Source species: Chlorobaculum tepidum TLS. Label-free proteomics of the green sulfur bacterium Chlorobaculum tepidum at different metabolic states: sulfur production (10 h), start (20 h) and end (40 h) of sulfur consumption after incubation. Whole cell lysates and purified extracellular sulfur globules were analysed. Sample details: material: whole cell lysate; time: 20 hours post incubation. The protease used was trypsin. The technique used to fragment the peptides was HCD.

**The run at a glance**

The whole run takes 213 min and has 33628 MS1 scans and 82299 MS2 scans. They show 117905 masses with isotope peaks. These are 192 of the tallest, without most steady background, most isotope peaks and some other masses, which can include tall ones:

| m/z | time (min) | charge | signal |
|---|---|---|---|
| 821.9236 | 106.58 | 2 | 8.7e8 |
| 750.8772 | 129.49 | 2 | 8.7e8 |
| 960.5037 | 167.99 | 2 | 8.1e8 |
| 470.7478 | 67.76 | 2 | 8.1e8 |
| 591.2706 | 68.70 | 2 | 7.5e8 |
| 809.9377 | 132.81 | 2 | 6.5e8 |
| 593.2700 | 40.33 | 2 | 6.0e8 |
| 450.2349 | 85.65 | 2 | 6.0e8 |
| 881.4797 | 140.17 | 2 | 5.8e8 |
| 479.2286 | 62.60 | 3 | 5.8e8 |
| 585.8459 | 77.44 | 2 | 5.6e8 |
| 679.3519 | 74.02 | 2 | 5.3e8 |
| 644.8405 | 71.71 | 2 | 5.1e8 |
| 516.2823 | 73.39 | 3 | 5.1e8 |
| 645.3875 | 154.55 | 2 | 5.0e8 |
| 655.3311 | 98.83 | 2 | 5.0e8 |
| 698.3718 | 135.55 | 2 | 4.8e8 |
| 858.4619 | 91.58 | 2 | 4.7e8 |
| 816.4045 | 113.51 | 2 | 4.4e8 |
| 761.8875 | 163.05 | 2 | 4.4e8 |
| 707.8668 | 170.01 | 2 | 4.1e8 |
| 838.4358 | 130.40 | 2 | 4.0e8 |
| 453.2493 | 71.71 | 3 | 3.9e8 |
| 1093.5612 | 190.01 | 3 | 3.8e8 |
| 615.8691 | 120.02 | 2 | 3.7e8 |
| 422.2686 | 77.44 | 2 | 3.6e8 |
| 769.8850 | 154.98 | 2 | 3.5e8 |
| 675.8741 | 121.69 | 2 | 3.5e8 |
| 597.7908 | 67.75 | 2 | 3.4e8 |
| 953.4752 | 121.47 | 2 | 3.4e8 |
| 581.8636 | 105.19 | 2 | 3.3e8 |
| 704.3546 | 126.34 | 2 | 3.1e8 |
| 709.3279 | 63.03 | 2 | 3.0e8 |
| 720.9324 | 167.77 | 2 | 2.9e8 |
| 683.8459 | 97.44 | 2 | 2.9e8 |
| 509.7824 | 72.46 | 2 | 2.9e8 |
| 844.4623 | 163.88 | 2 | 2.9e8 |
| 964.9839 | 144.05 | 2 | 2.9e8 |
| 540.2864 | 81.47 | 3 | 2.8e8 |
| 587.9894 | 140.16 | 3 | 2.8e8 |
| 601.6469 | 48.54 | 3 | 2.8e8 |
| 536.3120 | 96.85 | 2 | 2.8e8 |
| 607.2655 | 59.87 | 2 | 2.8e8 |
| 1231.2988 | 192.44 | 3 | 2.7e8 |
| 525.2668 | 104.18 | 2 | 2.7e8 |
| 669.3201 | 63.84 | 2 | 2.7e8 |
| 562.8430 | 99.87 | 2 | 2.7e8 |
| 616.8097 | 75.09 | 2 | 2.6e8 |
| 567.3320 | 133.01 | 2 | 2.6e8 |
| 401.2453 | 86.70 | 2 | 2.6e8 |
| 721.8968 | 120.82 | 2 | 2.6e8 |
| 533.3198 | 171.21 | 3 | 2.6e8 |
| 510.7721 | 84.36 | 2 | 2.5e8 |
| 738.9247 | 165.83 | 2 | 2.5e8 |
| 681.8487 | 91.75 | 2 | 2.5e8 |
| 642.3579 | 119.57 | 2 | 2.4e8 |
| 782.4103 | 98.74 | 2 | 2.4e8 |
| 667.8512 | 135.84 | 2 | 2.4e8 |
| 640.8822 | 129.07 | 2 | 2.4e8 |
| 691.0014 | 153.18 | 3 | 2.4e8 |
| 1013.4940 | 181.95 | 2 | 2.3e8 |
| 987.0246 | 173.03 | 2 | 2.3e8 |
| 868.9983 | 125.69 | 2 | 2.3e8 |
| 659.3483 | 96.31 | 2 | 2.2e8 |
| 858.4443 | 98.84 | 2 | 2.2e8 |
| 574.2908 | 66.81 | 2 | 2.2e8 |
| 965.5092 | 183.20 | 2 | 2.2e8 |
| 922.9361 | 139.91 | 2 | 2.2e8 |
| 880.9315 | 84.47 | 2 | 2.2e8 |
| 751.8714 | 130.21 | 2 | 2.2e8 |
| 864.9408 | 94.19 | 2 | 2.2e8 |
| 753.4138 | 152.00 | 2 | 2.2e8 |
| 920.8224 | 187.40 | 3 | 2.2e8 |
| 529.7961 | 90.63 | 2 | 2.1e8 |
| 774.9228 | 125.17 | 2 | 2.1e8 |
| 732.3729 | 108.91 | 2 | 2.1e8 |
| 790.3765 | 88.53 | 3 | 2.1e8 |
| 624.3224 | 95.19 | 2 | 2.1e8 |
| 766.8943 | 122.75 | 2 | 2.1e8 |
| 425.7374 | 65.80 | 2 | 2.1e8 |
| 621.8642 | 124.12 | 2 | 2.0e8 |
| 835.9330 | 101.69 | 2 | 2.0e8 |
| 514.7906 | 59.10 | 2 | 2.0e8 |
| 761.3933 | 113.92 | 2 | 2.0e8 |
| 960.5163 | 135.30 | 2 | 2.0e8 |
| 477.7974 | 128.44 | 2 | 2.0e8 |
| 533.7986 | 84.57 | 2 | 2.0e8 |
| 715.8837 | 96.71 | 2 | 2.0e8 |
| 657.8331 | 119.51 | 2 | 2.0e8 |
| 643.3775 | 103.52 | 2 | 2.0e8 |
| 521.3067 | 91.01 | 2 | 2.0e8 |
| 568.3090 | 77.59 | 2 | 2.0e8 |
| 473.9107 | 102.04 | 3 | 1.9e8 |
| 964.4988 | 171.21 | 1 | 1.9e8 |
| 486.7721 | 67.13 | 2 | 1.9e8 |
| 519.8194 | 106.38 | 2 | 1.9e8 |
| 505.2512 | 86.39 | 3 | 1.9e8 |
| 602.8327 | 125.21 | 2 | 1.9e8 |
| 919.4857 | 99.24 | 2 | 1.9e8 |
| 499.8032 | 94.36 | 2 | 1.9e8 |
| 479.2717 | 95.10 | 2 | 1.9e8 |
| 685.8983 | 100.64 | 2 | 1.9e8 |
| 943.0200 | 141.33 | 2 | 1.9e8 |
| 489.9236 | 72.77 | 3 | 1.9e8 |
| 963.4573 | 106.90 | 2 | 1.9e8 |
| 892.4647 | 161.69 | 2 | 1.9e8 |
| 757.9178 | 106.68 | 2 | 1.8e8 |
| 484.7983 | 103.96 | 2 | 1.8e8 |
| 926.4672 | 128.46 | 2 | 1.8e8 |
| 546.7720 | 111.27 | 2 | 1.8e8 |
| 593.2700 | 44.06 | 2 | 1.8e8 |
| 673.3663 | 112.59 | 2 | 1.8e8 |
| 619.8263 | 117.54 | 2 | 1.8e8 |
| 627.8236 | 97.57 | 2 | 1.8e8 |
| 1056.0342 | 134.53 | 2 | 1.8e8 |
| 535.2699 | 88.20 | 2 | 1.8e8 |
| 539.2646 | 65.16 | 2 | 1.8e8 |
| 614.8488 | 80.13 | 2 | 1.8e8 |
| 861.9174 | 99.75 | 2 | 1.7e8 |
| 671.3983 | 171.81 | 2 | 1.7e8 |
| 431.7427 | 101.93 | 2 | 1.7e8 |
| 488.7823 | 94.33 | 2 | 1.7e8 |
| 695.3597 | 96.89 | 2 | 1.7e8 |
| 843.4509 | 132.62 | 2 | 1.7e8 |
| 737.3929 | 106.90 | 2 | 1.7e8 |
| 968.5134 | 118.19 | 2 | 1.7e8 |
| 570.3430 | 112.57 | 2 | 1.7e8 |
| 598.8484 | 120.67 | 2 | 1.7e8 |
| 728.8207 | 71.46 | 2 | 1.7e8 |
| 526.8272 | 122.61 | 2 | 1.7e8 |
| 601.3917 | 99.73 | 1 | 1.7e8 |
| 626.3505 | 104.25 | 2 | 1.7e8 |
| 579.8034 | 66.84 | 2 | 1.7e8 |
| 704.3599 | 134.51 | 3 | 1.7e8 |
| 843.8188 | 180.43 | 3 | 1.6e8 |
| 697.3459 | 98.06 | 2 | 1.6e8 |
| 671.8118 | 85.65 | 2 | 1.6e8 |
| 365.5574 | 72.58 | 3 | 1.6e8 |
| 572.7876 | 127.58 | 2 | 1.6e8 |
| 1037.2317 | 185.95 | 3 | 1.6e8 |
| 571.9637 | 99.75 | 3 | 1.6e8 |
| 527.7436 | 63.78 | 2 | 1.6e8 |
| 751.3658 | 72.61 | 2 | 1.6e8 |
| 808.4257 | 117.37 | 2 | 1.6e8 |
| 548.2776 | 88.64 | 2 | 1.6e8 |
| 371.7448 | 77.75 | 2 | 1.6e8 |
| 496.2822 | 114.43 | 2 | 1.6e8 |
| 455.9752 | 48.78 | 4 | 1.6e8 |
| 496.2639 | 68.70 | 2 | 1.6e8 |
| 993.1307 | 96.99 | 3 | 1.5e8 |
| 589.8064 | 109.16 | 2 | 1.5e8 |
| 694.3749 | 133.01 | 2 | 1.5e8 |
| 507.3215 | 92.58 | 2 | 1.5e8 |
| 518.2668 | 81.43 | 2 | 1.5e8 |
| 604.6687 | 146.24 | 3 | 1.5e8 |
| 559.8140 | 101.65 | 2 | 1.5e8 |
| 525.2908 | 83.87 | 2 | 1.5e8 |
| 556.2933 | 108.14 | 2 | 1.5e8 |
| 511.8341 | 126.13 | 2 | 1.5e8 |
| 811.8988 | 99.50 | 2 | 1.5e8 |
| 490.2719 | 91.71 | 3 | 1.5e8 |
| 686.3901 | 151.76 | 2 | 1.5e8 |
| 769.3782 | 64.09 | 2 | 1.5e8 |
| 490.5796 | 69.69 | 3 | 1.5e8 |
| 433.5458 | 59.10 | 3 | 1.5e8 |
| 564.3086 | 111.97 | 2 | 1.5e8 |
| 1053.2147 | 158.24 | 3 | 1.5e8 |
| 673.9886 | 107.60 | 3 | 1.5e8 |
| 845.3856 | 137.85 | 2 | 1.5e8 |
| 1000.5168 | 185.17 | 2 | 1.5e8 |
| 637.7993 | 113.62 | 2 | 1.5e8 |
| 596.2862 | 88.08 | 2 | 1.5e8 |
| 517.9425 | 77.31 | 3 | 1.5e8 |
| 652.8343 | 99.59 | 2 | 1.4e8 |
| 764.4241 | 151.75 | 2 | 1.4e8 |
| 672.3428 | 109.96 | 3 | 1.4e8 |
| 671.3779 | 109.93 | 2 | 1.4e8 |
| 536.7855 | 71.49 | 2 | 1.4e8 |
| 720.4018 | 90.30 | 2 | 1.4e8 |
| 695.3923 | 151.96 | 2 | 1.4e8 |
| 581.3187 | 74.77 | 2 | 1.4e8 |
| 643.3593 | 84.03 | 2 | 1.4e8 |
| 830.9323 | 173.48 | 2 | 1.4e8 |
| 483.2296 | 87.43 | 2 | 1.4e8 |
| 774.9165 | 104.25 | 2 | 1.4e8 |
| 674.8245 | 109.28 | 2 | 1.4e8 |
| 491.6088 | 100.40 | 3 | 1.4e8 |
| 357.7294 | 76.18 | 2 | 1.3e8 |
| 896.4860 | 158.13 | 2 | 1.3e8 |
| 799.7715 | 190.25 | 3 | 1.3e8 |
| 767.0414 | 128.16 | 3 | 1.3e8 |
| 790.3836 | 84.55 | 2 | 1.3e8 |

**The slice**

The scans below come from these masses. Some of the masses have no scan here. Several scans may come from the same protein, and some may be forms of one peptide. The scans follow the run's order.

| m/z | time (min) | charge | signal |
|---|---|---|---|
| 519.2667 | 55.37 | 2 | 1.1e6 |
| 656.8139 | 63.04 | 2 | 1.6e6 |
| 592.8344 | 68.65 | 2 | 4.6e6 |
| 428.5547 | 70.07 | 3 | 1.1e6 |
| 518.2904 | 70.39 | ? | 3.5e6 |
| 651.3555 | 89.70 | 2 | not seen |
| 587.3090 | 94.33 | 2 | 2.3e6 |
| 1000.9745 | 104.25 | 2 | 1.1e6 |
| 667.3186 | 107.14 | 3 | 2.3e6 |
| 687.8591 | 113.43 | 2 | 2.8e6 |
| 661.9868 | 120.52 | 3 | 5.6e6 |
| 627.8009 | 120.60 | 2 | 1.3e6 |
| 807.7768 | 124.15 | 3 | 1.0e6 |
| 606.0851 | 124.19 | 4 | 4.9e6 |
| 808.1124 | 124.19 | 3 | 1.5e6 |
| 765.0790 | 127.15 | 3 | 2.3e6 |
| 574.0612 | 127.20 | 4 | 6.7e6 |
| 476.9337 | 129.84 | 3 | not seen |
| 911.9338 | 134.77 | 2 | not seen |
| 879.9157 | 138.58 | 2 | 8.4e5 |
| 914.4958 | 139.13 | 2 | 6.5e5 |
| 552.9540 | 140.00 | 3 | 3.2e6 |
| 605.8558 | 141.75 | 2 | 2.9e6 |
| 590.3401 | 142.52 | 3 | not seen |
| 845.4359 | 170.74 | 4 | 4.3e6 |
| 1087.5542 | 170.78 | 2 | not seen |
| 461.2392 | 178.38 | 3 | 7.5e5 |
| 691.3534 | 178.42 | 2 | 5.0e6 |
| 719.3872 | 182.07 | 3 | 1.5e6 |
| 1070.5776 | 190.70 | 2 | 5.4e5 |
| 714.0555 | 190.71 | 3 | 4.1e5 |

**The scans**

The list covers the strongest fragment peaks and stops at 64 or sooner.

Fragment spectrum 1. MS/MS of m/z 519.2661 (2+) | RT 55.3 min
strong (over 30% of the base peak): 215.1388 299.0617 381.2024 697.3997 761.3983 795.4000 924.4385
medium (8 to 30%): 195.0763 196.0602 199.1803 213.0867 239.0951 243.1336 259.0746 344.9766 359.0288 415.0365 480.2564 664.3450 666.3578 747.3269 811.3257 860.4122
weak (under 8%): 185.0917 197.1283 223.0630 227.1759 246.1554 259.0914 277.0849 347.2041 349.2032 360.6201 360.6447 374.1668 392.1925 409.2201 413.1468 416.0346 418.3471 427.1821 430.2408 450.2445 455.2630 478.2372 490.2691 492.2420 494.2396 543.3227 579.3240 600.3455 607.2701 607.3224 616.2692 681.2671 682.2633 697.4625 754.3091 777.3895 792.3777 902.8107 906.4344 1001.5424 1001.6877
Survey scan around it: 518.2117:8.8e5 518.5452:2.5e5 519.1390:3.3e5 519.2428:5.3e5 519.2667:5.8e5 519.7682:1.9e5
Top candidate: IEESVAYAR
Confidence in the match: 99%
Source protein: Ribosomal protein uS12 methylthiotransferase RimO (rimO, Q8KCL7)
Ion assignments:
m/z 795.4000: y7
m/z 924.4385: y8
m/z 215.1388: a2
m/z 666.3578: y6
m/z 243.1336: b2
m/z 480.2564: y4
m/z 579.3240: y5
m/z 409.2201: y3
m/z 777.3895: y7-H2O
m/z 906.4344: y8-H2O
m/z 246.1554: y2
m/z 392.1925: y3-NH3
m/z 792.3777: b7
Further peaks fit a co-eluting peptide: EM[Oxidation]PGLM[Oxidation]ATR/2 at m/z 519.24, with b2 277.0849, y3 347.2041, y4 494.2396, y5 607.3224, y6 664.3450, y7 761.3983

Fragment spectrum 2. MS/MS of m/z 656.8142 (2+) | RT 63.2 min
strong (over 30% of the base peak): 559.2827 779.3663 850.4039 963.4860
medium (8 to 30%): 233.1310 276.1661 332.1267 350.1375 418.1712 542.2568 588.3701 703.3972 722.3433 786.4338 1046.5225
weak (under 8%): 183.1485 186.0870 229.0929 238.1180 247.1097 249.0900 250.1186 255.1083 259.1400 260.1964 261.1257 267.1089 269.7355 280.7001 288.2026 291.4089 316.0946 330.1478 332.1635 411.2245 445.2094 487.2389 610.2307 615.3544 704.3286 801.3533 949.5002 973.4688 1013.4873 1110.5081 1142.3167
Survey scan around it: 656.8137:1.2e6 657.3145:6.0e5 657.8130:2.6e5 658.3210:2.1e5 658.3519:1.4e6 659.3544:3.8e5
Top candidate: TTM[Oxidation]IAGYPGETR
Confidence in the match: 99%
Source protein: Ribosomal protein uS12 methylthiotransferase RimO (rimO, Q8KCL7)
Ion assignments:
m/z 850.4039: y8
m/z 779.3663: y7
m/z 559.2827: y5
m/z 963.4860: y9
m/z 276.1661: y2
m/z 233.1310: int M[Oxidation]I-CO
m/z 350.1375: b3
m/z 542.2568: y5-NH3
m/z 1046.5225: y10-CH4SO
m/z 332.1267: b3-H2O
m/z 722.3433: y6
m/z 261.1257: int M[Oxidation]I
m/z 332.1635: int M[Oxidation]IA
m/z 249.0900: int TM[Oxidation]
m/z 259.1400: y2-NH3
m/z 704.3286: y6-H2O
m/z 445.2094: b4-H2O

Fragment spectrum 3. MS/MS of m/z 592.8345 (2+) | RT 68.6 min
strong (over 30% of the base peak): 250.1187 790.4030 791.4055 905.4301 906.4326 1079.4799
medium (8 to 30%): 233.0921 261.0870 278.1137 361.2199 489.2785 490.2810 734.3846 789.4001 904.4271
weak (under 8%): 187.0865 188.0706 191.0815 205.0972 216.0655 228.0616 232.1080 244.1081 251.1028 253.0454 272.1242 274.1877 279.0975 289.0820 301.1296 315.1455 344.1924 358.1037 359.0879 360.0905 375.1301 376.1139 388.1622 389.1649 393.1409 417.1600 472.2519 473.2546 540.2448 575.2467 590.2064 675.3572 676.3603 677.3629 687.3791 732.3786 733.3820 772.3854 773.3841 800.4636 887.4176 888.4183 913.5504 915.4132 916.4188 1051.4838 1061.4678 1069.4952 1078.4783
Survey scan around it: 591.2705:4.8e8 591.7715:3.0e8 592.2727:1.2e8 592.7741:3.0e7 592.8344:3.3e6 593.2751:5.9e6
Top candidate: EAALLQQQGVK
Confidence in the match: 90%
Source protein: Ribosomal protein uS12 methylthiotransferase RimO (rimO, Q8KCL7)
Ion assignments:
m/z 800.4636: y7
m/z 687.3791: y6
m/z 272.1242: b3
m/z 344.1924: y6++
m/z 913.5504: y8

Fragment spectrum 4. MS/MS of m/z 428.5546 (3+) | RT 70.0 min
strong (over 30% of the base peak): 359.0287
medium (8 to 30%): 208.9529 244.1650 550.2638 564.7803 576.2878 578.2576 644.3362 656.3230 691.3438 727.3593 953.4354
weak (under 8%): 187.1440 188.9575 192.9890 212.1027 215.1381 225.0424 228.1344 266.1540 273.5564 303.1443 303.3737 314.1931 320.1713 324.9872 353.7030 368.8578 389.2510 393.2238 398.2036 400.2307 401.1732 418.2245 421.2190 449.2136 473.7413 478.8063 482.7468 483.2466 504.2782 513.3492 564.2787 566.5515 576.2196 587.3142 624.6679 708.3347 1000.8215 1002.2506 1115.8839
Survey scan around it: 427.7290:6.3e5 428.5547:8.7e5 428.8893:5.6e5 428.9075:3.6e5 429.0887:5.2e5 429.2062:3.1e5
Top candidate: YREELFDRR
Confidence in the match: 99%
Source protein: Ribosomal protein uS12 methylthiotransferase RimO (rimO, Q8KCL7)
Ion assignments:
m/z 578.2576: b4
m/z 576.2878: y4-NH3
m/z 550.2638: a4
m/z 953.4354: b7
m/z 691.3438: b5
m/z 314.1931: y2-NH3
m/z 483.2466: y7++ iso1
m/z 482.7468: y7++
m/z 353.7030: y5++
m/z 303.1443: b2-NH3
m/z 449.2136: b3
m/z 320.1713: b2
m/z 473.7413: y7-H2O++
m/z 421.2190: a3
m/z 418.2245: y6++

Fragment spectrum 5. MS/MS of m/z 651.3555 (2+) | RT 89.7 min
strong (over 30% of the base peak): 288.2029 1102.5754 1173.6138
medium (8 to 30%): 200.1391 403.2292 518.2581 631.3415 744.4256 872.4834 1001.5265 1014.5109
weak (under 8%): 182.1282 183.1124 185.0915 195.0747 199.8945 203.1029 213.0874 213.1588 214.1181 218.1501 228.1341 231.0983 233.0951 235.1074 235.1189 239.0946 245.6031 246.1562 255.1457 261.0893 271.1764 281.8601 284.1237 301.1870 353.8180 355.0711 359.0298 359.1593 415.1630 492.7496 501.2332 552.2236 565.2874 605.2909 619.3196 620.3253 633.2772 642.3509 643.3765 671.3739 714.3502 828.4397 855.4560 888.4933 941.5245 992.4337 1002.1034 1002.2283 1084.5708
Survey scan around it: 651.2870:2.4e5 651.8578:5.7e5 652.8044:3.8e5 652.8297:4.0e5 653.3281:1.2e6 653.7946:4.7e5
Top candidate: KATEQLIDDIR
Confidence in the match: 99%
Source protein: Ribosomal protein uS12 methylthiotransferase RimO (rimO, Q8KCL7)
Ion assignments:
m/z 288.2029: y2
m/z 1102.5754: y9
m/z 1173.6138: y10
m/z 1014.5109: b9
m/z 872.4834: y7
m/z 744.4256: y6
m/z 631.3415: y5
m/z 1001.5265: y8
m/z 200.1391: b2
m/z 518.2581: y4
m/z 403.2292: y3
m/z 671.3739: b6
m/z 855.4560: y7-NH3
m/z 183.1124: b2-NH3
m/z 182.1282: b2-H2O
m/z 642.3509: precursor-H2O++
m/z 271.1764: y2-NH3
m/z 359.1593: int TEQ
m/z 643.3765: a6
m/z 501.2332: y4-NH3
m/z 1084.5708: y9-H2O
m/z 231.0983: int TE
m/z 213.0874: int TE-H2O
m/z 301.1870: b3
m/z 203.1029: int TE-CO
m/z 492.7496: y8-NH3++

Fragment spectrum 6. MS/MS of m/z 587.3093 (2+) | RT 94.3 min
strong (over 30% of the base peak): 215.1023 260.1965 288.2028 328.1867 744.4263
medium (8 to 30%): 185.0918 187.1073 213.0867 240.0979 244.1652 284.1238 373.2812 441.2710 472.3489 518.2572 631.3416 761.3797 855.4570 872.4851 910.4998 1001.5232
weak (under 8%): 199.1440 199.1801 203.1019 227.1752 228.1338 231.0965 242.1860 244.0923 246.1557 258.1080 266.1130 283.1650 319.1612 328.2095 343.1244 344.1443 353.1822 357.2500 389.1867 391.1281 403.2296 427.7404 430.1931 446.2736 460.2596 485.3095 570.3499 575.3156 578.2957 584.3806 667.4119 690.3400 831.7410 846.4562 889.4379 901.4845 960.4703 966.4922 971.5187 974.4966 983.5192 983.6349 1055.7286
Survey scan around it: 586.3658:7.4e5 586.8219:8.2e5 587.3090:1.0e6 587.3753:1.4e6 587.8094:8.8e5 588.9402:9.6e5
Against scan 5, this peptide measures about 128.09 Da lighter. Shared peaks include that scan's y2, y3, y4, y5, y6, y7 and y8.
Top candidate: ATEQLIDDIR
Confidence in the match: 99%
Source protein: Ribosomal protein uS12 methylthiotransferase RimO (rimO, Q8KCL7)
Ion assignments:
m/z 288.2028: y2
m/z 744.4263: y6
m/z 631.3416: y5
m/z 518.2572: y4
m/z 284.1238: b3-H2O
m/z 872.4851: y7
m/z 1001.5232: y8
m/z 855.4570: y7-NH3
m/z 403.2296: y3
m/z 983.5192: y8-H2O
m/z 430.1931: b4
m/z 427.7404: y7-H2O++
m/z 344.1443: int IDD
Further peaks fit a co-eluting peptide: VVDQM[Oxidation]VGALPK/2 at m/z 586.82, with b2 199.1440, y2 244.1652, y3 357.2500, y5 485.3095, y6 584.3806, y9 974.4966

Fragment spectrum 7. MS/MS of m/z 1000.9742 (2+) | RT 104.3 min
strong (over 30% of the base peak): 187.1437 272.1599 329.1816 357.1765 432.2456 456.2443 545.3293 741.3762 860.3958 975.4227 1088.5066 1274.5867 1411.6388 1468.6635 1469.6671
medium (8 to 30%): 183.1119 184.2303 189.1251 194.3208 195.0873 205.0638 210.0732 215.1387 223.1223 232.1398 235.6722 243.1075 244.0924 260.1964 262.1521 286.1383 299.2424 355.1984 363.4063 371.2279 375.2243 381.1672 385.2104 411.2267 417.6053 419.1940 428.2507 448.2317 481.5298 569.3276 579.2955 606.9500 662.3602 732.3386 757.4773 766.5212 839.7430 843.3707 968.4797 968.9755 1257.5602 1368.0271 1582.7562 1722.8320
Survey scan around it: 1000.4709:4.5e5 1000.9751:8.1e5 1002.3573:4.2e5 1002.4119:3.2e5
Top candidate: TIGM[Oxidation]IGHWIDQNNQNSR picked at isotope +1
Confidence in the match: 99%
Source protein: Citrate lyase, subunit2 (CT1088, Q8KDG2)
Ion assignments:
m/z 1274.5867: y10
m/z 860.3958: y7
m/z 1088.5066: y9
m/z 975.4227: y8
m/z 357.1765: int IDQ
m/z 1469.6671: y12 iso1
m/z 272.1599: b3
m/z 187.1437: a2
m/z 1468.6635: y12
m/z 1411.6388: y11
m/z 244.0924: int DQ
m/z 968.9755: precursor-CH4SO++ iso1
m/z 195.0873: int GH
m/z 355.1984: b4-CH4SO
m/z 843.3707: y7-NH3
m/z 662.3602: b7-CH4SO
m/z 215.1387: b2
m/z 205.0638: int GM[Oxidation]
m/z 262.1521: y2
m/z 381.1672: int GHW
m/z 1257.5602: y10-NH3
m/z 732.3386: y6
m/z 419.1940: b4
m/z 968.4797: precursor-CH4SO++
m/z 243.1075: int QN

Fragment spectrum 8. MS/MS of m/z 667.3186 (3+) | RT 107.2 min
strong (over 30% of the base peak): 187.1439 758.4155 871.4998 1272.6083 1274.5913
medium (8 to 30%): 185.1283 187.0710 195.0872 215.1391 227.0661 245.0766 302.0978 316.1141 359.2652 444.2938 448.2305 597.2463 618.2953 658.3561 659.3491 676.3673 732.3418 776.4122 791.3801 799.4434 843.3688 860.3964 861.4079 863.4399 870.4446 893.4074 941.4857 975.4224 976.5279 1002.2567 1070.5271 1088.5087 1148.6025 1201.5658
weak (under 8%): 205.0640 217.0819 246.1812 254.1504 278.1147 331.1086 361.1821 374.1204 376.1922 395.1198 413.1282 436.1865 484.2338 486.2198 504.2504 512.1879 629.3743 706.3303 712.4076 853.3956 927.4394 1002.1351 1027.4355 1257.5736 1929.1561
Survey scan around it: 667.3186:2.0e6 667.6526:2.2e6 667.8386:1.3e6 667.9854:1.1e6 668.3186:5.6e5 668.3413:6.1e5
Top candidate: TIGM[Oxidation]IGHWIDQNNQNSR
Confidence in the match: 99%
Source protein: Citrate lyase, subunit2 (CT1088, Q8KDG2)
Ion assignments:
m/z 187.1439: a2
m/z 1274.5913: y10
m/z 975.4224: y8
m/z 1088.5087: y9
m/z 893.4074: y15++
m/z 215.1391: b2
m/z 860.3964: y7
m/z 732.3418: y6
m/z 843.3688: y7-NH3
m/z 618.2953: y5
m/z 791.3801: y13++
m/z 706.3303: y11++
m/z 376.1922: y3
m/z 254.1504: b3-H2O
m/z 504.2504: y4
Further peaks fit a co-eluting peptide: GEGGYLVNALGER/2 at m/z 667.84, with b2 187.0710, y3 361.1821, y6 659.3491, y7 758.4155, b9 861.4079, y8 871.4998, y11 1148.6025

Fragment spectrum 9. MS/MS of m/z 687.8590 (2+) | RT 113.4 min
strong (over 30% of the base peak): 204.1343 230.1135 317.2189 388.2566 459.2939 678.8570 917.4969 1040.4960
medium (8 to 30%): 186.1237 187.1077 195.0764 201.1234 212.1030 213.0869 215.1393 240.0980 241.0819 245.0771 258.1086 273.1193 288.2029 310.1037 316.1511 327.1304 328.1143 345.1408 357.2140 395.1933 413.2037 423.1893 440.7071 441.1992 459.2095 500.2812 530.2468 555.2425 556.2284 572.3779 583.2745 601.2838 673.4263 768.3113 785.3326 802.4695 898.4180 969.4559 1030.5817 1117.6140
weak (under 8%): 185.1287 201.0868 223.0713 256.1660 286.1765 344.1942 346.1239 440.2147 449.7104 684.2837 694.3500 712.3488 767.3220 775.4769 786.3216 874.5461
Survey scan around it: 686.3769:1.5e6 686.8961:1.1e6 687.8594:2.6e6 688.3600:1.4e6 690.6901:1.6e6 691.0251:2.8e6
Top candidate: QESIDETLAAIGK
Confidence in the match: 99%
Source protein: Ribosomal protein uS12 methylthiotransferase RimO (rimO, Q8KCL7)
Ion assignments:
m/z 204.1343: y2
m/z 917.4969: y9
m/z 317.2189: y3
m/z 388.2566: y4
m/z 1040.4960: b10-H2O
m/z 230.1135: a2
m/z 459.2939: y5
m/z 678.8570: precursor-H2O++
m/z 240.0980: b2-H2O
m/z 328.1143: b3-NH3
m/z 258.1086: b2
m/z 802.4695: y8
m/z 241.0819: b2-NH3
m/z 1117.6140: y11
m/z 673.4263: y7
m/z 969.4559: b9-H2O
m/z 441.1992: b4-NH3
m/z 327.1304: b3-H2O
m/z 186.1237: y2-H2O
m/z 555.2425: b5-H2O
m/z 572.3779: y6
m/z 785.3326: b7-H2O
m/z 898.4180: b8-H2O
m/z 316.1511: int SID
m/z 245.0771: int DE
m/z 201.1234: int SI
m/z 1030.5817: y10
m/z 345.1408: b3
m/z 556.2284: b5-NH3
m/z 459.2095: int IDET
m/z 187.1077: y2-NH3
m/z 357.2140: int TLAA
m/z 215.1393: int TL
m/z 346.1239: int DET
m/z 256.1660: int LAA
m/z 286.1765: int TLA
m/z 440.2147: b4-H2O
m/z 786.3216: b7-NH3
m/z 684.2837: b6-H2O
m/z 185.1287: int LA

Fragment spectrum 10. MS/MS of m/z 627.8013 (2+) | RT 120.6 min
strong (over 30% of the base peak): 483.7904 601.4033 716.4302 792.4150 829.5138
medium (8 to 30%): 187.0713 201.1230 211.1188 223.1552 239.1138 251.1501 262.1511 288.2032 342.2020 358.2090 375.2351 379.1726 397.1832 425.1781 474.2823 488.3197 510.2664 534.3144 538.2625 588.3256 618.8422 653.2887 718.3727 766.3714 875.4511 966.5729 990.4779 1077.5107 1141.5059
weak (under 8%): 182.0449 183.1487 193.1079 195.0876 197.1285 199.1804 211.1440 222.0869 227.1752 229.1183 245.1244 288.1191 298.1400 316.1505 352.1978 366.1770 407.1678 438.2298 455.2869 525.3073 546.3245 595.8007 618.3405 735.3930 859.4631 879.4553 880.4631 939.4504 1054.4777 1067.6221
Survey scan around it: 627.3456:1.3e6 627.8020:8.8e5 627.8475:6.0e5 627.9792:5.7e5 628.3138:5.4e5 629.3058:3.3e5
Top candidate: LSDM[Oxidation]GFNWIR
Confidence in the match: 99%
Source protein: Ribosomal protein uS12 methylthiotransferase RimO (rimO, Q8KCL7)
Ion assignments:
m/z 792.4150: y6
m/z 588.3256: y4
m/z 1077.5107: y9-CH4SO
m/z 875.4511: y7-CH4SO
m/z 990.4779: y8-CH4SO
m/z 718.3727: y5-NH3
m/z 201.1230: b2
m/z 474.2823: y3
m/z 1141.5059: y9
m/z 288.2032: y2
m/z 735.3930: y5
m/z 939.4504: y7
m/z 1054.4777: y8
m/z 316.1505: b3
m/z 298.1400: b3-H2O
m/z 595.8007: precursor-CH4SO++

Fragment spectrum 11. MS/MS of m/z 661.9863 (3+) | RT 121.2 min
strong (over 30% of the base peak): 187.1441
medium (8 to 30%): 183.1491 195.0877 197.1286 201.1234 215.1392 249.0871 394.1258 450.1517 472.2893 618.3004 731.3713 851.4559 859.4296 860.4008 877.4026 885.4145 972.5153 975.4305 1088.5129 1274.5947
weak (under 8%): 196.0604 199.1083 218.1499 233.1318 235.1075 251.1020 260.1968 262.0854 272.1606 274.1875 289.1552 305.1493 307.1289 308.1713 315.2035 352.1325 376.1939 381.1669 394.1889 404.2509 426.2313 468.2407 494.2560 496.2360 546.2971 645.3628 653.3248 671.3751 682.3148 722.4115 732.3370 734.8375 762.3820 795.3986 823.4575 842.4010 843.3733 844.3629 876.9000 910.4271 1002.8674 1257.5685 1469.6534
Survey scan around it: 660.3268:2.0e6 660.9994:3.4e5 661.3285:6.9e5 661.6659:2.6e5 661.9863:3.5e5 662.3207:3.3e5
Against scan 8, the neutral mass is about 16.00 Da lighter. Shared peaks include scan 8's b2, y3, y5, y6, y7, y8, y9 and y10. Shifted by that mass, divided by the ion's charge: scan 8's y15++ to 885.4145.
Top candidate: TIGMIGHWIDQNNQNSR
Confidence in the match: 99%
Source protein: Citrate lyase, subunit2 (CT1088, Q8KDG2)
Ion assignments:
m/z 187.1441: a2
m/z 1088.5129: y9
m/z 885.4145: y15++
m/z 215.1392: b2
m/z 975.4305: y8
m/z 1274.5947: y10
m/z 860.4008: y7
m/z 618.3004: y5
m/z 195.0877: int GH
m/z 877.4026: y15-NH3++ iso1
m/z 197.1286: b2-H2O
m/z 272.1606: b3
m/z 376.1939: y3
m/z 381.1669: int GHW
m/z 732.3370: y6
m/z 1257.5685: y10-NH3
m/z 843.3733: y7-NH3
m/z 308.1713: int IGH
m/z 842.4010: y7-H2O
m/z 876.9000: y15-NH3++
m/z 734.8375: y12++
m/z 494.2560: int IGHW

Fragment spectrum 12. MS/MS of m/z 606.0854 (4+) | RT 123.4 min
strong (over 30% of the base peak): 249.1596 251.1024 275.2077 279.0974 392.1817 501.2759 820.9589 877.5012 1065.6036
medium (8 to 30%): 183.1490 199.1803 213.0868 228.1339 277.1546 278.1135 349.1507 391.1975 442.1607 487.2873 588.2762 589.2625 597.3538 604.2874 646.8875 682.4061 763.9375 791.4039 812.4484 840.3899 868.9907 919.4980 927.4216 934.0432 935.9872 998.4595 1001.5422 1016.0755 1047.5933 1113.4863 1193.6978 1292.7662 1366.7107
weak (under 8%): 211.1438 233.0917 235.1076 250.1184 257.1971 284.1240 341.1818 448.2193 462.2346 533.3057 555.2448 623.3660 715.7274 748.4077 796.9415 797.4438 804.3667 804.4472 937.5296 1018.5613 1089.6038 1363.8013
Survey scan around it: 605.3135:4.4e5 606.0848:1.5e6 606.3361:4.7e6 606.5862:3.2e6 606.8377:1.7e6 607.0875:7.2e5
Top candidate: LYDYLINYAVKPERPVPDKK
Confidence in the match: 99%
Source protein: Citrate lyase, subunit2 (CT1088, Q8KDG2)
Ion assignments:
m/z 249.1596: a2
m/z 279.0974: int YD
m/z 820.9589: y14++
m/z 251.1024: int YD-CO
m/z 1065.6036: y9
m/z 392.1817: b3
m/z 877.5012: y15++
m/z 275.2077: y2
m/z 277.1546: b2
m/z 682.4061: y12++
m/z 349.1507: int NYA
m/z 763.9375: y13++
m/z 934.0432: y16++
m/z 1193.6978: y10
m/z 213.0868: int PD
m/z 442.1607: int YDY
m/z 278.1135: int NY
m/z 812.4484: y14-NH3++
m/z 487.2873: y4
m/z 597.3538: y10++
m/z 1047.5933: y9-H2O
m/z 646.8875: y11++
m/z 868.9907: y15-NH3++
m/z 1292.7662: y11
m/z 228.1339: int IN
m/z 391.1975: int INY
m/z 448.2193: int NYAV
m/z 533.3057: y9++
m/z 257.1971: y2-H2O
m/z 250.1184: int NY-CO
m/z 235.1076: int YA
m/z 341.1818: int PDK
m/z 462.2346: int INYA
m/z 715.7274: y18+++
m/z 1363.8013: y12
m/z 555.2448: b4

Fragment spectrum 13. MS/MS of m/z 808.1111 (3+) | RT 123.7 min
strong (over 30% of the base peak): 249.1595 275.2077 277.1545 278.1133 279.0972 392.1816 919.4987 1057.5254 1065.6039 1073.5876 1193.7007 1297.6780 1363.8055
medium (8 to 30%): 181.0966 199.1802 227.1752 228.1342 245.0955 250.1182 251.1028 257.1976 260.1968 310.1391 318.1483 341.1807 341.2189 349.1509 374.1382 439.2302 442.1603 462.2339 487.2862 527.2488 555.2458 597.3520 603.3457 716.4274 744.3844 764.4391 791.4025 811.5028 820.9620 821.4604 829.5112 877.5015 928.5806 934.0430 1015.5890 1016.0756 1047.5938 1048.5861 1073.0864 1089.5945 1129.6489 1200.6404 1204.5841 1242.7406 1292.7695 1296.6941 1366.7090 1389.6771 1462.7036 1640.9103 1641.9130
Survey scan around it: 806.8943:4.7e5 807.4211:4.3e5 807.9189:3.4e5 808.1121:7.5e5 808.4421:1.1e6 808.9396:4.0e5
Top candidate: LYDYLINYAVKPERPVPDKK picked at isotope +1
Confidence in the match: 99%
Source protein: Citrate lyase, subunit2 (CT1088, Q8KDG2)
Ion assignments:
m/z 1065.6039: y9
m/z 249.1595: a2
m/z 392.1816: b3
m/z 279.0972: int YD
m/z 278.1133: int NY
m/z 1193.7007: y10
m/z 277.1545: b2
m/z 1363.8055: y12
m/z 1073.5876: y18++ iso1
m/z 275.2077: y2
m/z 251.1028: int YD-CO
m/z 349.1509: int NYA
m/z 821.4604: y14++ iso1
m/z 1292.7695: y11
m/z 487.2862: y4
m/z 1048.5861: y9-NH3
m/z 877.5015: y15++
m/z 1073.0864: y18++
m/z 199.1802: int LI-CO
m/z 227.1752: int LI
m/z 228.1342: int IN
m/z 442.1603: int YDY
m/z 1641.9130: y14 iso1
m/z 934.0430: y16++
m/z 1640.9103: y14
m/z 250.1182: int NY-CO
m/z 820.9620: y14++
m/z 341.1807: int PDK
m/z 462.2339: int INYA
m/z 555.2458: b4
m/z 527.2488: a4
m/z 341.2189: int LIN
m/z 1047.5938: y9-H2O
m/z 257.1976: y2-H2O
m/z 597.3520: y10++

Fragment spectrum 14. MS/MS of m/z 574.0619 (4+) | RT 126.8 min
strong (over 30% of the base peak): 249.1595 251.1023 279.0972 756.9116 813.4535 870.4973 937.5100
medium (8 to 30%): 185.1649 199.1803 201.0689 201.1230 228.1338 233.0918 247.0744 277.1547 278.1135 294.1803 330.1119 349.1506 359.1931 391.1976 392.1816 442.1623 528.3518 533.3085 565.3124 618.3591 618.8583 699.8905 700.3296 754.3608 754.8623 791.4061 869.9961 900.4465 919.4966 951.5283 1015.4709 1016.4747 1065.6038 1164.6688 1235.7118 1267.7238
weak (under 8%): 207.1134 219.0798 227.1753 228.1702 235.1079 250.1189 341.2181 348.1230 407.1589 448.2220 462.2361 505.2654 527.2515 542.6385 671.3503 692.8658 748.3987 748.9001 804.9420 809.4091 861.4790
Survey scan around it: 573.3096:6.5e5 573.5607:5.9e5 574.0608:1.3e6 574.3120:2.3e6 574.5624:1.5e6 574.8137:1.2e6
Compared with scan 12, this peptide measures about 128.09 Da lighter. The peaks in common include that scan's b2 and b3. Moved by the same mass, divided by the ion's charge: that scan's y4 to 359.1931 (y3 here), y9 to 937.5100 (y8 here), y10 to 1065.6038 (y9 here), y10++ to 533.3085 (y9++ here), y11 to 1164.6688 (y10 here).
Top candidate: LYDYLINYAVKPERPVPDK
Confidence in the match: 99%
Source protein: Citrate lyase, subunit2 (CT1088, Q8KDG2)
Ion assignments:
m/z 249.1595: a2
m/z 251.1023: int YD-CO
m/z 937.5100: y8
m/z 279.0972: int YD
m/z 756.9116: y13++
m/z 813.4535: y14++
m/z 870.4973: y15++ iso1
m/z 869.9961: y15++
m/z 392.1816: b3
m/z 1065.6038: y9
m/z 277.1547: b2
m/z 699.8905: y12++
m/z 359.1931: y3
m/z 278.1135: int NY
m/z 349.1506: int NYA
m/z 1164.6688: y10
m/z 228.1338: int IN
m/z 951.5283: y16++
m/z 391.1976: int INY
m/z 618.8583: y11++ iso1
m/z 442.1623: int YDY
m/z 618.3591: y11++
m/z 294.1803: int PVP
m/z 199.1803: int LI-CO
m/z 1235.7118: y11
m/z 919.4966: y8-H2O
m/z 533.3085: y9++
m/z 250.1189: int NY-CO
m/z 748.9001: y13-NH3++ iso1
m/z 227.1753: int LI
m/z 448.2220: int NYAV
m/z 804.9420: y14-NH3++
m/z 748.3987: y13-NH3++
m/z 228.1702: int VK
m/z 505.2654: int DYLI
m/z 542.6385: y14+++
m/z 207.1134: int YA-CO
m/z 462.2361: int INYA
m/z 235.1079: int YA
m/z 341.2181: int LIN
m/z 861.4790: y15-NH3++

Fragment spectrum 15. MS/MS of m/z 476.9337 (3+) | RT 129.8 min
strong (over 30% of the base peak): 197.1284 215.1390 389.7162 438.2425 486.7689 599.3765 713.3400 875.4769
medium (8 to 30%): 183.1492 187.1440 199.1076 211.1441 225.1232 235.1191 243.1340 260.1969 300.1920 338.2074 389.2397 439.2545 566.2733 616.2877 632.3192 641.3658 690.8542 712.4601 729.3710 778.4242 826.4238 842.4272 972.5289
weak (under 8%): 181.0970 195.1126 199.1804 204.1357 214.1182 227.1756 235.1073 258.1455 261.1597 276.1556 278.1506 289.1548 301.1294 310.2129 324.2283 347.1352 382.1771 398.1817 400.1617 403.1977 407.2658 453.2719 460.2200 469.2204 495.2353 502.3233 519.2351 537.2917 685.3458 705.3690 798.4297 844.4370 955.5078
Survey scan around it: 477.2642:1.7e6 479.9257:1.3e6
Top candidate: ELLTPPHYAFLK
Confidence in the match: 99%
Source protein: Ribosomal protein uS12 methylthiotransferase RimO (rimO, Q8KCL7)
Ion assignments:
m/z 486.7689: y8++
m/z 215.1390: a2
m/z 875.4769: y7
m/z 438.2425: y7++
m/z 389.7162: y6++
m/z 713.3400: int PPHYAF
m/z 641.3658: y5
m/z 778.4242: y6
m/z 243.1340: b2
m/z 235.1191: int PH
m/z 972.5289: y8
m/z 729.3710: int PHYAFL
m/z 225.1232: b2-H2O
m/z 439.2545: b4-H2O
m/z 616.2877: int PHYAF
m/z 260.1969: y2
m/z 199.1076: int TP
m/z 566.2733: int PPHYA
m/z 338.2074: b3-H2O
m/z 469.2204: int PHYA
m/z 537.2917: y9++
m/z 199.1804: int LL-CO
m/z 407.2658: y3
m/z 495.2353: int PPHY
m/z 519.2351: int HYAF
m/z 227.1756: int LL
m/z 181.0970: int TP-H2O
m/z 195.1126: int PP
m/z 235.1073: int YA
m/z 398.1817: int PHY
m/z 301.1294: int HY
m/z 382.1771: int YAF
m/z 204.1357: y3++
m/z 955.5078: y8-NH3
m/z 261.1597: int FL
Further peaks fit a co-eluting peptide: ELLPILEK/2 at m/z 477.80, with y2 276.1556, y3 389.2397, b4 453.2719, y4 502.3233, y5 599.3765, y6 712.4601

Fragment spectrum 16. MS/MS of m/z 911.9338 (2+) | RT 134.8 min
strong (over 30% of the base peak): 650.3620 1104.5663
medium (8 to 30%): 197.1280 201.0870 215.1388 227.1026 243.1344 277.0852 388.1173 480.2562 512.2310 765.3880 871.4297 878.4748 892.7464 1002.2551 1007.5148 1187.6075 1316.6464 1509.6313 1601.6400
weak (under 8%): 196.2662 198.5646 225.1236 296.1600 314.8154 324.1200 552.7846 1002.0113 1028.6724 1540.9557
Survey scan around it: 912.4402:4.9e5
Top candidate: ELAEEM[Oxidation]PEIDGLFGTR
Confidence in the match: 90%
Source protein: Ribosomal protein uS12 methylthiotransferase RimO (rimO, Q8KCL7)
Ion assignments:
m/z 1104.5663: y10
m/z 650.3620: y6
m/z 1187.6075: y11-CH4SO
m/z 215.1388: a2
m/z 201.0870: int AE
m/z 765.3880: y7
m/z 1316.6464: y12-CH4SO
m/z 878.4748: y8
m/z 1007.5148: y9
m/z 243.1344: b2
m/z 512.2310: int PEIDG
m/z 277.0852: int EM[Oxidation]
m/z 227.1026: int PE
m/z 480.2562: y4
m/z 296.1600: b3-H2O
m/z 552.7846: y10++
m/z 225.1236: b2-H2O

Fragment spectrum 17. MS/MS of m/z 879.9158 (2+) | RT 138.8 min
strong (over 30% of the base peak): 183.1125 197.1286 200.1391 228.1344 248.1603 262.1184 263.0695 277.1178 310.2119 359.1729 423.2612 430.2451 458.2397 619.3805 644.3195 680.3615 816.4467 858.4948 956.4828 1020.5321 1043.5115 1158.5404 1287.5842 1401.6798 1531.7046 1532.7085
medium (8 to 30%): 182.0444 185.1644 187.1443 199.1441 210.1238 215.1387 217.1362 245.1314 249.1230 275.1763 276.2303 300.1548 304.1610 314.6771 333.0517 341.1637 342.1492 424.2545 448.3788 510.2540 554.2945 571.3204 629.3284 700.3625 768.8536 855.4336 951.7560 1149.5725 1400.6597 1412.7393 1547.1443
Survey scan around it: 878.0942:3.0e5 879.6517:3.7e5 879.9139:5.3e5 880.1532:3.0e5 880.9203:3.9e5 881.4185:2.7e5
Top candidate: QVMIEDSTAYELFGR
Confidence in the match: 90%
Source protein: Ribosomal protein uS12 methylthiotransferase RimO (rimO, Q8KCL7)
Ion assignments:
m/z 1287.5842: y11
m/z 200.1391: a2
m/z 1043.5115: y9
m/z 228.1344: b2
m/z 359.1729: b3
m/z 1532.7085: y13 iso1
m/z 1158.5404: y10
m/z 1531.7046: y13
m/z 956.4828: y8
m/z 210.1238: b2-H2O
m/z 1400.6597: y12
m/z 855.4336: y7
m/z 341.1637: b3-H2O
m/z 342.1492: b3-NH3
Further peaks fit a co-eluting peptide: ALDM[Oxidation]YESGPVGLFDTK/2 at m/z 879.92, with y2 248.1603, b3 300.1548, y4 510.2540, y6 680.3615, y10 1020.5321, y11 1149.5725

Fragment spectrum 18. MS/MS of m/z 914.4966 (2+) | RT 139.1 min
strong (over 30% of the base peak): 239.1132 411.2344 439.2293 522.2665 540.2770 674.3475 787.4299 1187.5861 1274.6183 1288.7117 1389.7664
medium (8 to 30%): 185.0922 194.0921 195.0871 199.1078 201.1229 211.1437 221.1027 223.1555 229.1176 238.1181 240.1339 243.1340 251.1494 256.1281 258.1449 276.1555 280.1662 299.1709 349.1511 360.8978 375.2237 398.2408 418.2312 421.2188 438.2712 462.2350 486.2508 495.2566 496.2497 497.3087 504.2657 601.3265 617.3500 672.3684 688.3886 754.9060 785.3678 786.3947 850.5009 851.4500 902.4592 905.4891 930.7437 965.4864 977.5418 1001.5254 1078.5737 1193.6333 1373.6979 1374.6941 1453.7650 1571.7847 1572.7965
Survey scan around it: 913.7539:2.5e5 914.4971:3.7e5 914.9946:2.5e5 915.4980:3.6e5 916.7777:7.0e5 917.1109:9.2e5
Top candidate: TSLHTPILNYALEVEK
Confidence in the match: 99%
Source protein: Citrate lyase, subunit2 (CT1088, Q8KDG2)
Ion assignments:
m/z 1288.7117: y11
m/z 540.2770: b5
m/z 439.2293: b4
m/z 522.2665: b5-H2O
m/z 411.2344: a4
m/z 1389.7664: y12
m/z 276.1555: y2
m/z 258.1449: y2-H2O
m/z 977.5418: b9
m/z 754.9060: y13-H2O++
m/z 617.3500: y5
m/z 965.4864: y8
m/z 462.2350: int LNYA
m/z 1453.7650: b13
m/z 375.2237: y3
m/z 1078.5737: y9
m/z 1193.6333: b11-H2O
m/z 504.2657: y4
m/z 438.2712: int PILN
m/z 905.4891: precursor-H2O++
m/z 688.3886: y6
m/z 851.4500: y7
m/z 349.1511: int NYA
m/z 421.2188: b4-H2O
m/z 672.3684: int PILNYA
m/z 486.2508: y4-H2O

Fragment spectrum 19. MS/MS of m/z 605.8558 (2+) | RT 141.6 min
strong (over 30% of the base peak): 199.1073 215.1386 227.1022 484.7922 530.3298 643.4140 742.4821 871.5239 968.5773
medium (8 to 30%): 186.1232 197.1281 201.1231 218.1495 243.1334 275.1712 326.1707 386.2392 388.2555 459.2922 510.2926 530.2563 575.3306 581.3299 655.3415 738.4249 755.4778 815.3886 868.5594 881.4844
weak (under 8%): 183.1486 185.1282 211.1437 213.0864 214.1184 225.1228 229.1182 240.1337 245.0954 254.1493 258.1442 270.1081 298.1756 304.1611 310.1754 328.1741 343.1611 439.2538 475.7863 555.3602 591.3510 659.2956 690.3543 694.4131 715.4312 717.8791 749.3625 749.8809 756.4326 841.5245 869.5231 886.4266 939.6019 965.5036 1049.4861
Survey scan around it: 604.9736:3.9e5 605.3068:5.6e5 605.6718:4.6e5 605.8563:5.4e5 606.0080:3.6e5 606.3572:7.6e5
Top candidate: ELPEVLAAIGAK
Confidence in the match: 99%
Source protein: Ribosomal protein uS12 methylthiotransferase RimO (rimO, Q8KCL7)
Ion assignments:
m/z 484.7922: y10++
m/z 742.4821: y8
m/z 227.1022: int PE
m/z 215.1386: a2
m/z 968.5773: y10
m/z 643.4140: y7
m/z 871.5239: y9
m/z 530.3298: y6
m/z 199.1073: int PE-CO
m/z 326.1707: int PEV
m/z 275.1712: y3
m/z 459.2922: y5
m/z 581.3299: int PEVLAA
m/z 243.1334: b2
m/z 388.2555: y4
m/z 201.1231: y2-NH3
m/z 510.2926: int PEVLA
m/z 218.1495: y2
m/z 229.1182: int EV
m/z 183.1486: int LP-CO
m/z 439.2538: int LPEV
m/z 225.1228: b2-H2O
m/z 211.1437: int LP
m/z 185.1282: int LA
m/z 475.7863: y10-H2O++
m/z 258.1442: y3-NH3

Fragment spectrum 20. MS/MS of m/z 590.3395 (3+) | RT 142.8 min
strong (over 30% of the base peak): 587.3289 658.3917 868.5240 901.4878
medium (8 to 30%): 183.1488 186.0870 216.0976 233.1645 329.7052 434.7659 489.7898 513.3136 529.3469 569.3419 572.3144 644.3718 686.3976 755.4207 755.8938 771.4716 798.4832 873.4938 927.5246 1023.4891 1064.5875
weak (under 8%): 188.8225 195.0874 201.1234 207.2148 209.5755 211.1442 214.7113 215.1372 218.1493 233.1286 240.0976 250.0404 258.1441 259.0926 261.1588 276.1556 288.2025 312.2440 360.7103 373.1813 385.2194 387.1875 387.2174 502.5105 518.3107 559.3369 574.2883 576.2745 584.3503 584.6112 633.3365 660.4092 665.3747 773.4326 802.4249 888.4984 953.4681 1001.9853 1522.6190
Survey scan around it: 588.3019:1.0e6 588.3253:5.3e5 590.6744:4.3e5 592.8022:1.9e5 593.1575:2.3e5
Top candidate: IRGPYVSQPIEQLLR
Confidence in the match: 99%
Source protein: Ribosomal protein uS12 methylthiotransferase RimO (rimO, Q8KCL7)
Ion assignments:
m/z 868.5240: y7
m/z 658.3917: y5
m/z 587.3289: b5
m/z 901.4878: b8
m/z 686.3976: b6
m/z 755.4207: b7-H2O
m/z 771.4716: y6
m/z 183.1488: int PI-CO
m/z 434.7659: y7++
m/z 873.4938: a8
m/z 529.3469: y4
m/z 489.7898: y8-H2O++
m/z 216.0976: int SQ
m/z 773.4326: b7
m/z 211.1442: int PI
m/z 559.3369: a5
m/z 387.2174: b7++
m/z 288.2025: y2

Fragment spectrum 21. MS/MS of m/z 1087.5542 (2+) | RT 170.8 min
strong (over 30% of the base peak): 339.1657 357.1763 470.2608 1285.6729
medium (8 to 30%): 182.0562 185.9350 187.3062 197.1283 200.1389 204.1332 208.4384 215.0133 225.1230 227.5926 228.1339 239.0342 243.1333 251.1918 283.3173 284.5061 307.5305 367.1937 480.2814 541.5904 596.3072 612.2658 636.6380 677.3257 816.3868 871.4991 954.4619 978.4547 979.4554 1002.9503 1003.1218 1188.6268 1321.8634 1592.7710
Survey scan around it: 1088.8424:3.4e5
Top candidate: ELNLIAQDISVYGYDLYGK
Confidence in the match: 90%
Source protein: Ribosomal protein uS12 methylthiotransferase RimO (rimO, Q8KCL7)
Ion assignments:
m/z 339.1657: b3-H2O
m/z 357.1763: b3
m/z 470.2608: b4
m/z 204.1332: y2
m/z 225.1230: b2-H2O
m/z 979.4554: y8 iso1
m/z 978.4547: y8
m/z 367.1937: y3
m/z 243.1333: b2
m/z 480.2814: y4

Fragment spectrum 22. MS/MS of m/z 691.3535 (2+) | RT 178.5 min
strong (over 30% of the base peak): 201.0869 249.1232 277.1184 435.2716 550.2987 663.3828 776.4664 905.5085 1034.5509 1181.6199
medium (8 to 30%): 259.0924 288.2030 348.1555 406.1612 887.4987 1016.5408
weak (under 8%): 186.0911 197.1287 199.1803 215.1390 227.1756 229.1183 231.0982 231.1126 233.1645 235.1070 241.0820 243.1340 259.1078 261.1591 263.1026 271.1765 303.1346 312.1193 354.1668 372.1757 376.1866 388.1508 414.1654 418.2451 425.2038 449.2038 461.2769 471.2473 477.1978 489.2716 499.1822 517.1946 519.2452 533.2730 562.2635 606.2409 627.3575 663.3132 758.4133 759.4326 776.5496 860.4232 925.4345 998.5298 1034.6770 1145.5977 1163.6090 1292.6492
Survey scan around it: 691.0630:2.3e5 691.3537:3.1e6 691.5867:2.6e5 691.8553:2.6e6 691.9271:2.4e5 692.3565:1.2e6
Top candidate: AEFEELLDFIR
Confidence in the match: 99%
Source protein: Ribosomal protein uS12 methylthiotransferase RimO (rimO, Q8KCL7)
Ion assignments:
m/z 905.5085: y7
m/z 1034.5509: y8
m/z 776.4664: y6
m/z 663.3828: y5
m/z 1181.6199: y9
m/z 201.0869: b2
m/z 550.2987: y4
m/z 435.2716: y3
m/z 277.1184: int EF
m/z 249.1232: int EF-CO
m/z 406.1612: int EFE
m/z 1016.5408: y8-H2O
m/z 348.1555: b3
m/z 887.4987: y7-H2O
m/z 288.2030: y2
m/z 259.0924: int EE
m/z 519.2452: int FEEL
m/z 477.1978: b4
m/z 259.1078: int EF-H2O
m/z 241.0820: int EE-H2O
m/z 376.1866: int LDF
m/z 388.1508: int EFE-H2O
m/z 533.2730: y4-NH3
m/z 418.2451: y3-NH3
m/z 1292.6492: y10-H2O
m/z 271.1765: y2-NH3
m/z 199.1803: int LL-CO
m/z 215.1390: int EL-CO
m/z 372.1757: int EEL
m/z 449.2038: a4
m/z 243.1340: int EL
m/z 229.1183: int LD
m/z 354.1668: int EEL-H2O
m/z 227.1756: int LL
m/z 261.1591: int FI
m/z 233.1645: int FI-CO
m/z 471.2473: int ELLD
m/z 263.1026: int DF
m/z 235.1070: int DF-CO
m/z 1163.6090: y9-H2O
m/z 489.2716: int LLDF
m/z 231.0982: int EE-CO
m/z 759.4326: y6-NH3
m/z 606.2409: b5

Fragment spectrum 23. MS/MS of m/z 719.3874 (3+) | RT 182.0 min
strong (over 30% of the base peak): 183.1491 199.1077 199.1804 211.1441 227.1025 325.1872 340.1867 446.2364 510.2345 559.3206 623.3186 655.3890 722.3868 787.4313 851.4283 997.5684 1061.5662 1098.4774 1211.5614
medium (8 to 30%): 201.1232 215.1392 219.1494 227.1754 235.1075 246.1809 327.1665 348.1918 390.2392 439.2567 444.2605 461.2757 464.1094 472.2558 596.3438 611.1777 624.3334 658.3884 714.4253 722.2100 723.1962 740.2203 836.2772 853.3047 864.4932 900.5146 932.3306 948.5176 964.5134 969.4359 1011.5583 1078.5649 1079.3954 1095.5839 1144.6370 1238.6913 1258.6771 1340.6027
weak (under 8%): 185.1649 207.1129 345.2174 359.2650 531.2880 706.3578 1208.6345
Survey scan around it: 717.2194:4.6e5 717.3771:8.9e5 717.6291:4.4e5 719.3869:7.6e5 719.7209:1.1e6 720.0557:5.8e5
Top candidate: LLYAYPLNFPLEVISTM[Oxidation]R
Confidence in the match: 99%
Source protein: Ribosomal protein uS12 methylthiotransferase RimO (rimO, Q8KCL7)
Ion assignments:
m/z 997.5684: y9-CH4SO
m/z 1061.5662: y9
m/z 623.3186: y5
m/z 325.1872: int PLN
m/z 510.2345: y4
m/z 340.1867: int PLE
m/z 851.4283: y7
m/z 787.4313: y7-CH4SO
m/z 559.3206: y5-CH4SO
m/z 446.2364: y4-CH4SO
m/z 722.3868: y6
m/z 199.1804: a2
m/z 658.3884: y6-CH4SO
m/z 227.1754: b2
m/z 390.2392: b3
m/z 900.5146: y8-CH4SO
m/z 472.2558: int PLNF
m/z 461.2757: b4
m/z 964.5134: y8
m/z 948.5176: b8
m/z 348.1918: int LYA
m/z 624.3334: b5
m/z 1258.6771: y11-CH4SO
m/z 1095.5839: b9
m/z 596.3438: a5
m/z 1144.6370: y10-CH4SO
m/z 1078.5649: b9-NH3
m/z 439.2567: int PLEV
m/z 531.2880: y9++
m/z 1208.6345: y10

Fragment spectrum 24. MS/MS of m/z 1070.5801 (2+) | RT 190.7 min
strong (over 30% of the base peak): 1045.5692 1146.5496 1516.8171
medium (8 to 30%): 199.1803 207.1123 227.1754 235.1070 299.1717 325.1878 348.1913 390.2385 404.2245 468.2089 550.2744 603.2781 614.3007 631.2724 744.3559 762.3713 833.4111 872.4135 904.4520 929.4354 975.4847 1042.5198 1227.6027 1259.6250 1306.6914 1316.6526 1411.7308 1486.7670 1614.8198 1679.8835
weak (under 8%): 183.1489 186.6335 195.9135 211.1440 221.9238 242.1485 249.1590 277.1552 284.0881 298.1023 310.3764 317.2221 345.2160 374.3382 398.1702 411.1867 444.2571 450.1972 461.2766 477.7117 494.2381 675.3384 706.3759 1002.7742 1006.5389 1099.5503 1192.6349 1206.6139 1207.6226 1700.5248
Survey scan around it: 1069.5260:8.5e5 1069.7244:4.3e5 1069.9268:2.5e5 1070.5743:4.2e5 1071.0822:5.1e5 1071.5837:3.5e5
Compared with scan 23, the neutral mass is about 15.99 Da lighter. The peaks in common include scan 23's b2, b3 and b4. Shifted by that mass: scan 23's y4 to 494.2381, y9 to 1045.5692.
Top candidate: LLYAYPLNFPLEVISTMR
Confidence in the match: 90%
Source protein: Ribosomal protein uS12 methylthiotransferase RimO (rimO, Q8KCL7)
Ion assignments:
m/z 1516.8171: y13
m/z 1045.5692: y9
m/z 348.1913: int LYA
m/z 390.2385: b3
m/z 1306.6914: y11
m/z 227.1754: b2
m/z 1679.8835: y14
m/z 199.1803: a2
m/z 325.1878: int PLN
m/z 1192.6349: b10
m/z 461.2766: b4
m/z 494.2381: y4
m/z 398.1702: int YAY

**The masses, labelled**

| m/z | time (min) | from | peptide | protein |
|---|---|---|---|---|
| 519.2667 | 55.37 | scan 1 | IEESVAYAR | rimO |
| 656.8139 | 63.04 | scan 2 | TTM[Oxidation]IAGYPGETR | rimO |
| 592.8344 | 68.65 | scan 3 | EAALLQQQGVK | rimO |
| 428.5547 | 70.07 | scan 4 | YREELFDRR | rimO |
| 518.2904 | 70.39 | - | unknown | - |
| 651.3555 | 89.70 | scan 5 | KATEQLIDDIR | rimO |
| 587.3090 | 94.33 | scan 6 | ATEQLIDDIR | rimO |
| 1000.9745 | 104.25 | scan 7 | TIGM[Oxidation]IGHWIDQNNQNSR picked at isotope +1 | Citrate lyase, subunit2 (Q8KDG2) |
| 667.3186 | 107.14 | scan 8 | TIGM[Oxidation]IGHWIDQNNQNSR | Citrate lyase, subunit2 (Q8KDG2) |
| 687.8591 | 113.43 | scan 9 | QESIDETLAAIGK | rimO |
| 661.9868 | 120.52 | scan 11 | TIGMIGHWIDQNNQNSR | Citrate lyase, subunit2 (Q8KDG2) |
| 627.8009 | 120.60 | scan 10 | LSDM[Oxidation]GFNWIR | rimO |
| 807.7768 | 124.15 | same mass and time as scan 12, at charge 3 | LYDYLINYAVKPERPVPDKK | Citrate lyase, subunit2 (Q8KDG2) |
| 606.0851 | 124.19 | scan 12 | LYDYLINYAVKPERPVPDKK | Citrate lyase, subunit2 (Q8KDG2) |
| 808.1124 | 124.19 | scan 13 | LYDYLINYAVKPERPVPDKK picked at isotope +1 | Citrate lyase, subunit2 (Q8KDG2) |
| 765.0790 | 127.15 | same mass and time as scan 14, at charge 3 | LYDYLINYAVKPERPVPDK | Citrate lyase, subunit2 (Q8KDG2) |
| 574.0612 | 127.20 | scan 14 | LYDYLINYAVKPERPVPDK | Citrate lyase, subunit2 (Q8KDG2) |
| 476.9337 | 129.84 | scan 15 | ELLTPPHYAFLK | rimO |
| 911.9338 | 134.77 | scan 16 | ELAEEM[Oxidation]PEIDGLFGTR | rimO |
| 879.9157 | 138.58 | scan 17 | QVMIEDSTAYELFGR | rimO |
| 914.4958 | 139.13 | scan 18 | TSLHTPILNYALEVEK | Citrate lyase, subunit2 (Q8KDG2) |
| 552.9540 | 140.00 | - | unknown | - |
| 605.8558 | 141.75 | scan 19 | ELPEVLAAIGAK | rimO |
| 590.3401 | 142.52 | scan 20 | IRGPYVSQPIEQLLR | rimO |
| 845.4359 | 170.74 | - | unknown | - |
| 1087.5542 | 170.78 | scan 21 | ELNLIAQDISVYGYDLYGK | rimO |
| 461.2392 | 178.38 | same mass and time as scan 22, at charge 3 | AEFEELLDFIR | rimO |
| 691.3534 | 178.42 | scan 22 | AEFEELLDFIR | rimO |
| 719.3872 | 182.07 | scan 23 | LLYAYPLNFPLEVISTM[Oxidation]R | rimO |
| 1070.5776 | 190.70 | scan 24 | LLYAYPLNFPLEVISTMR | rimO |
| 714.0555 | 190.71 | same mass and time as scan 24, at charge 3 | LLYAYPLNFPLEVISTMR | rimO |

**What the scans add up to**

- Scans 1, 2, 3, 4, 5, 6, 9, 10, 15, 16, 17, 19, 20, 21, 22, 23 and 24: 16 peptides of Ribosomal protein uS12 methylthiotransferase RimO (rimO, Q8KCL7). These scans cover residues 62-74, 96-144, 161-205, 215-242, 273-283, 293-315, 381-389 and 417-431 of its 434 residues.
- Scans 7, 8, 11, 12, 13, 14 and 18: 4 peptides of Citrate lyase, subunit2 (CT1088, Q8KDG2). These scans cover residues 516-531, 571-587 and 591-610 of its 610 residues.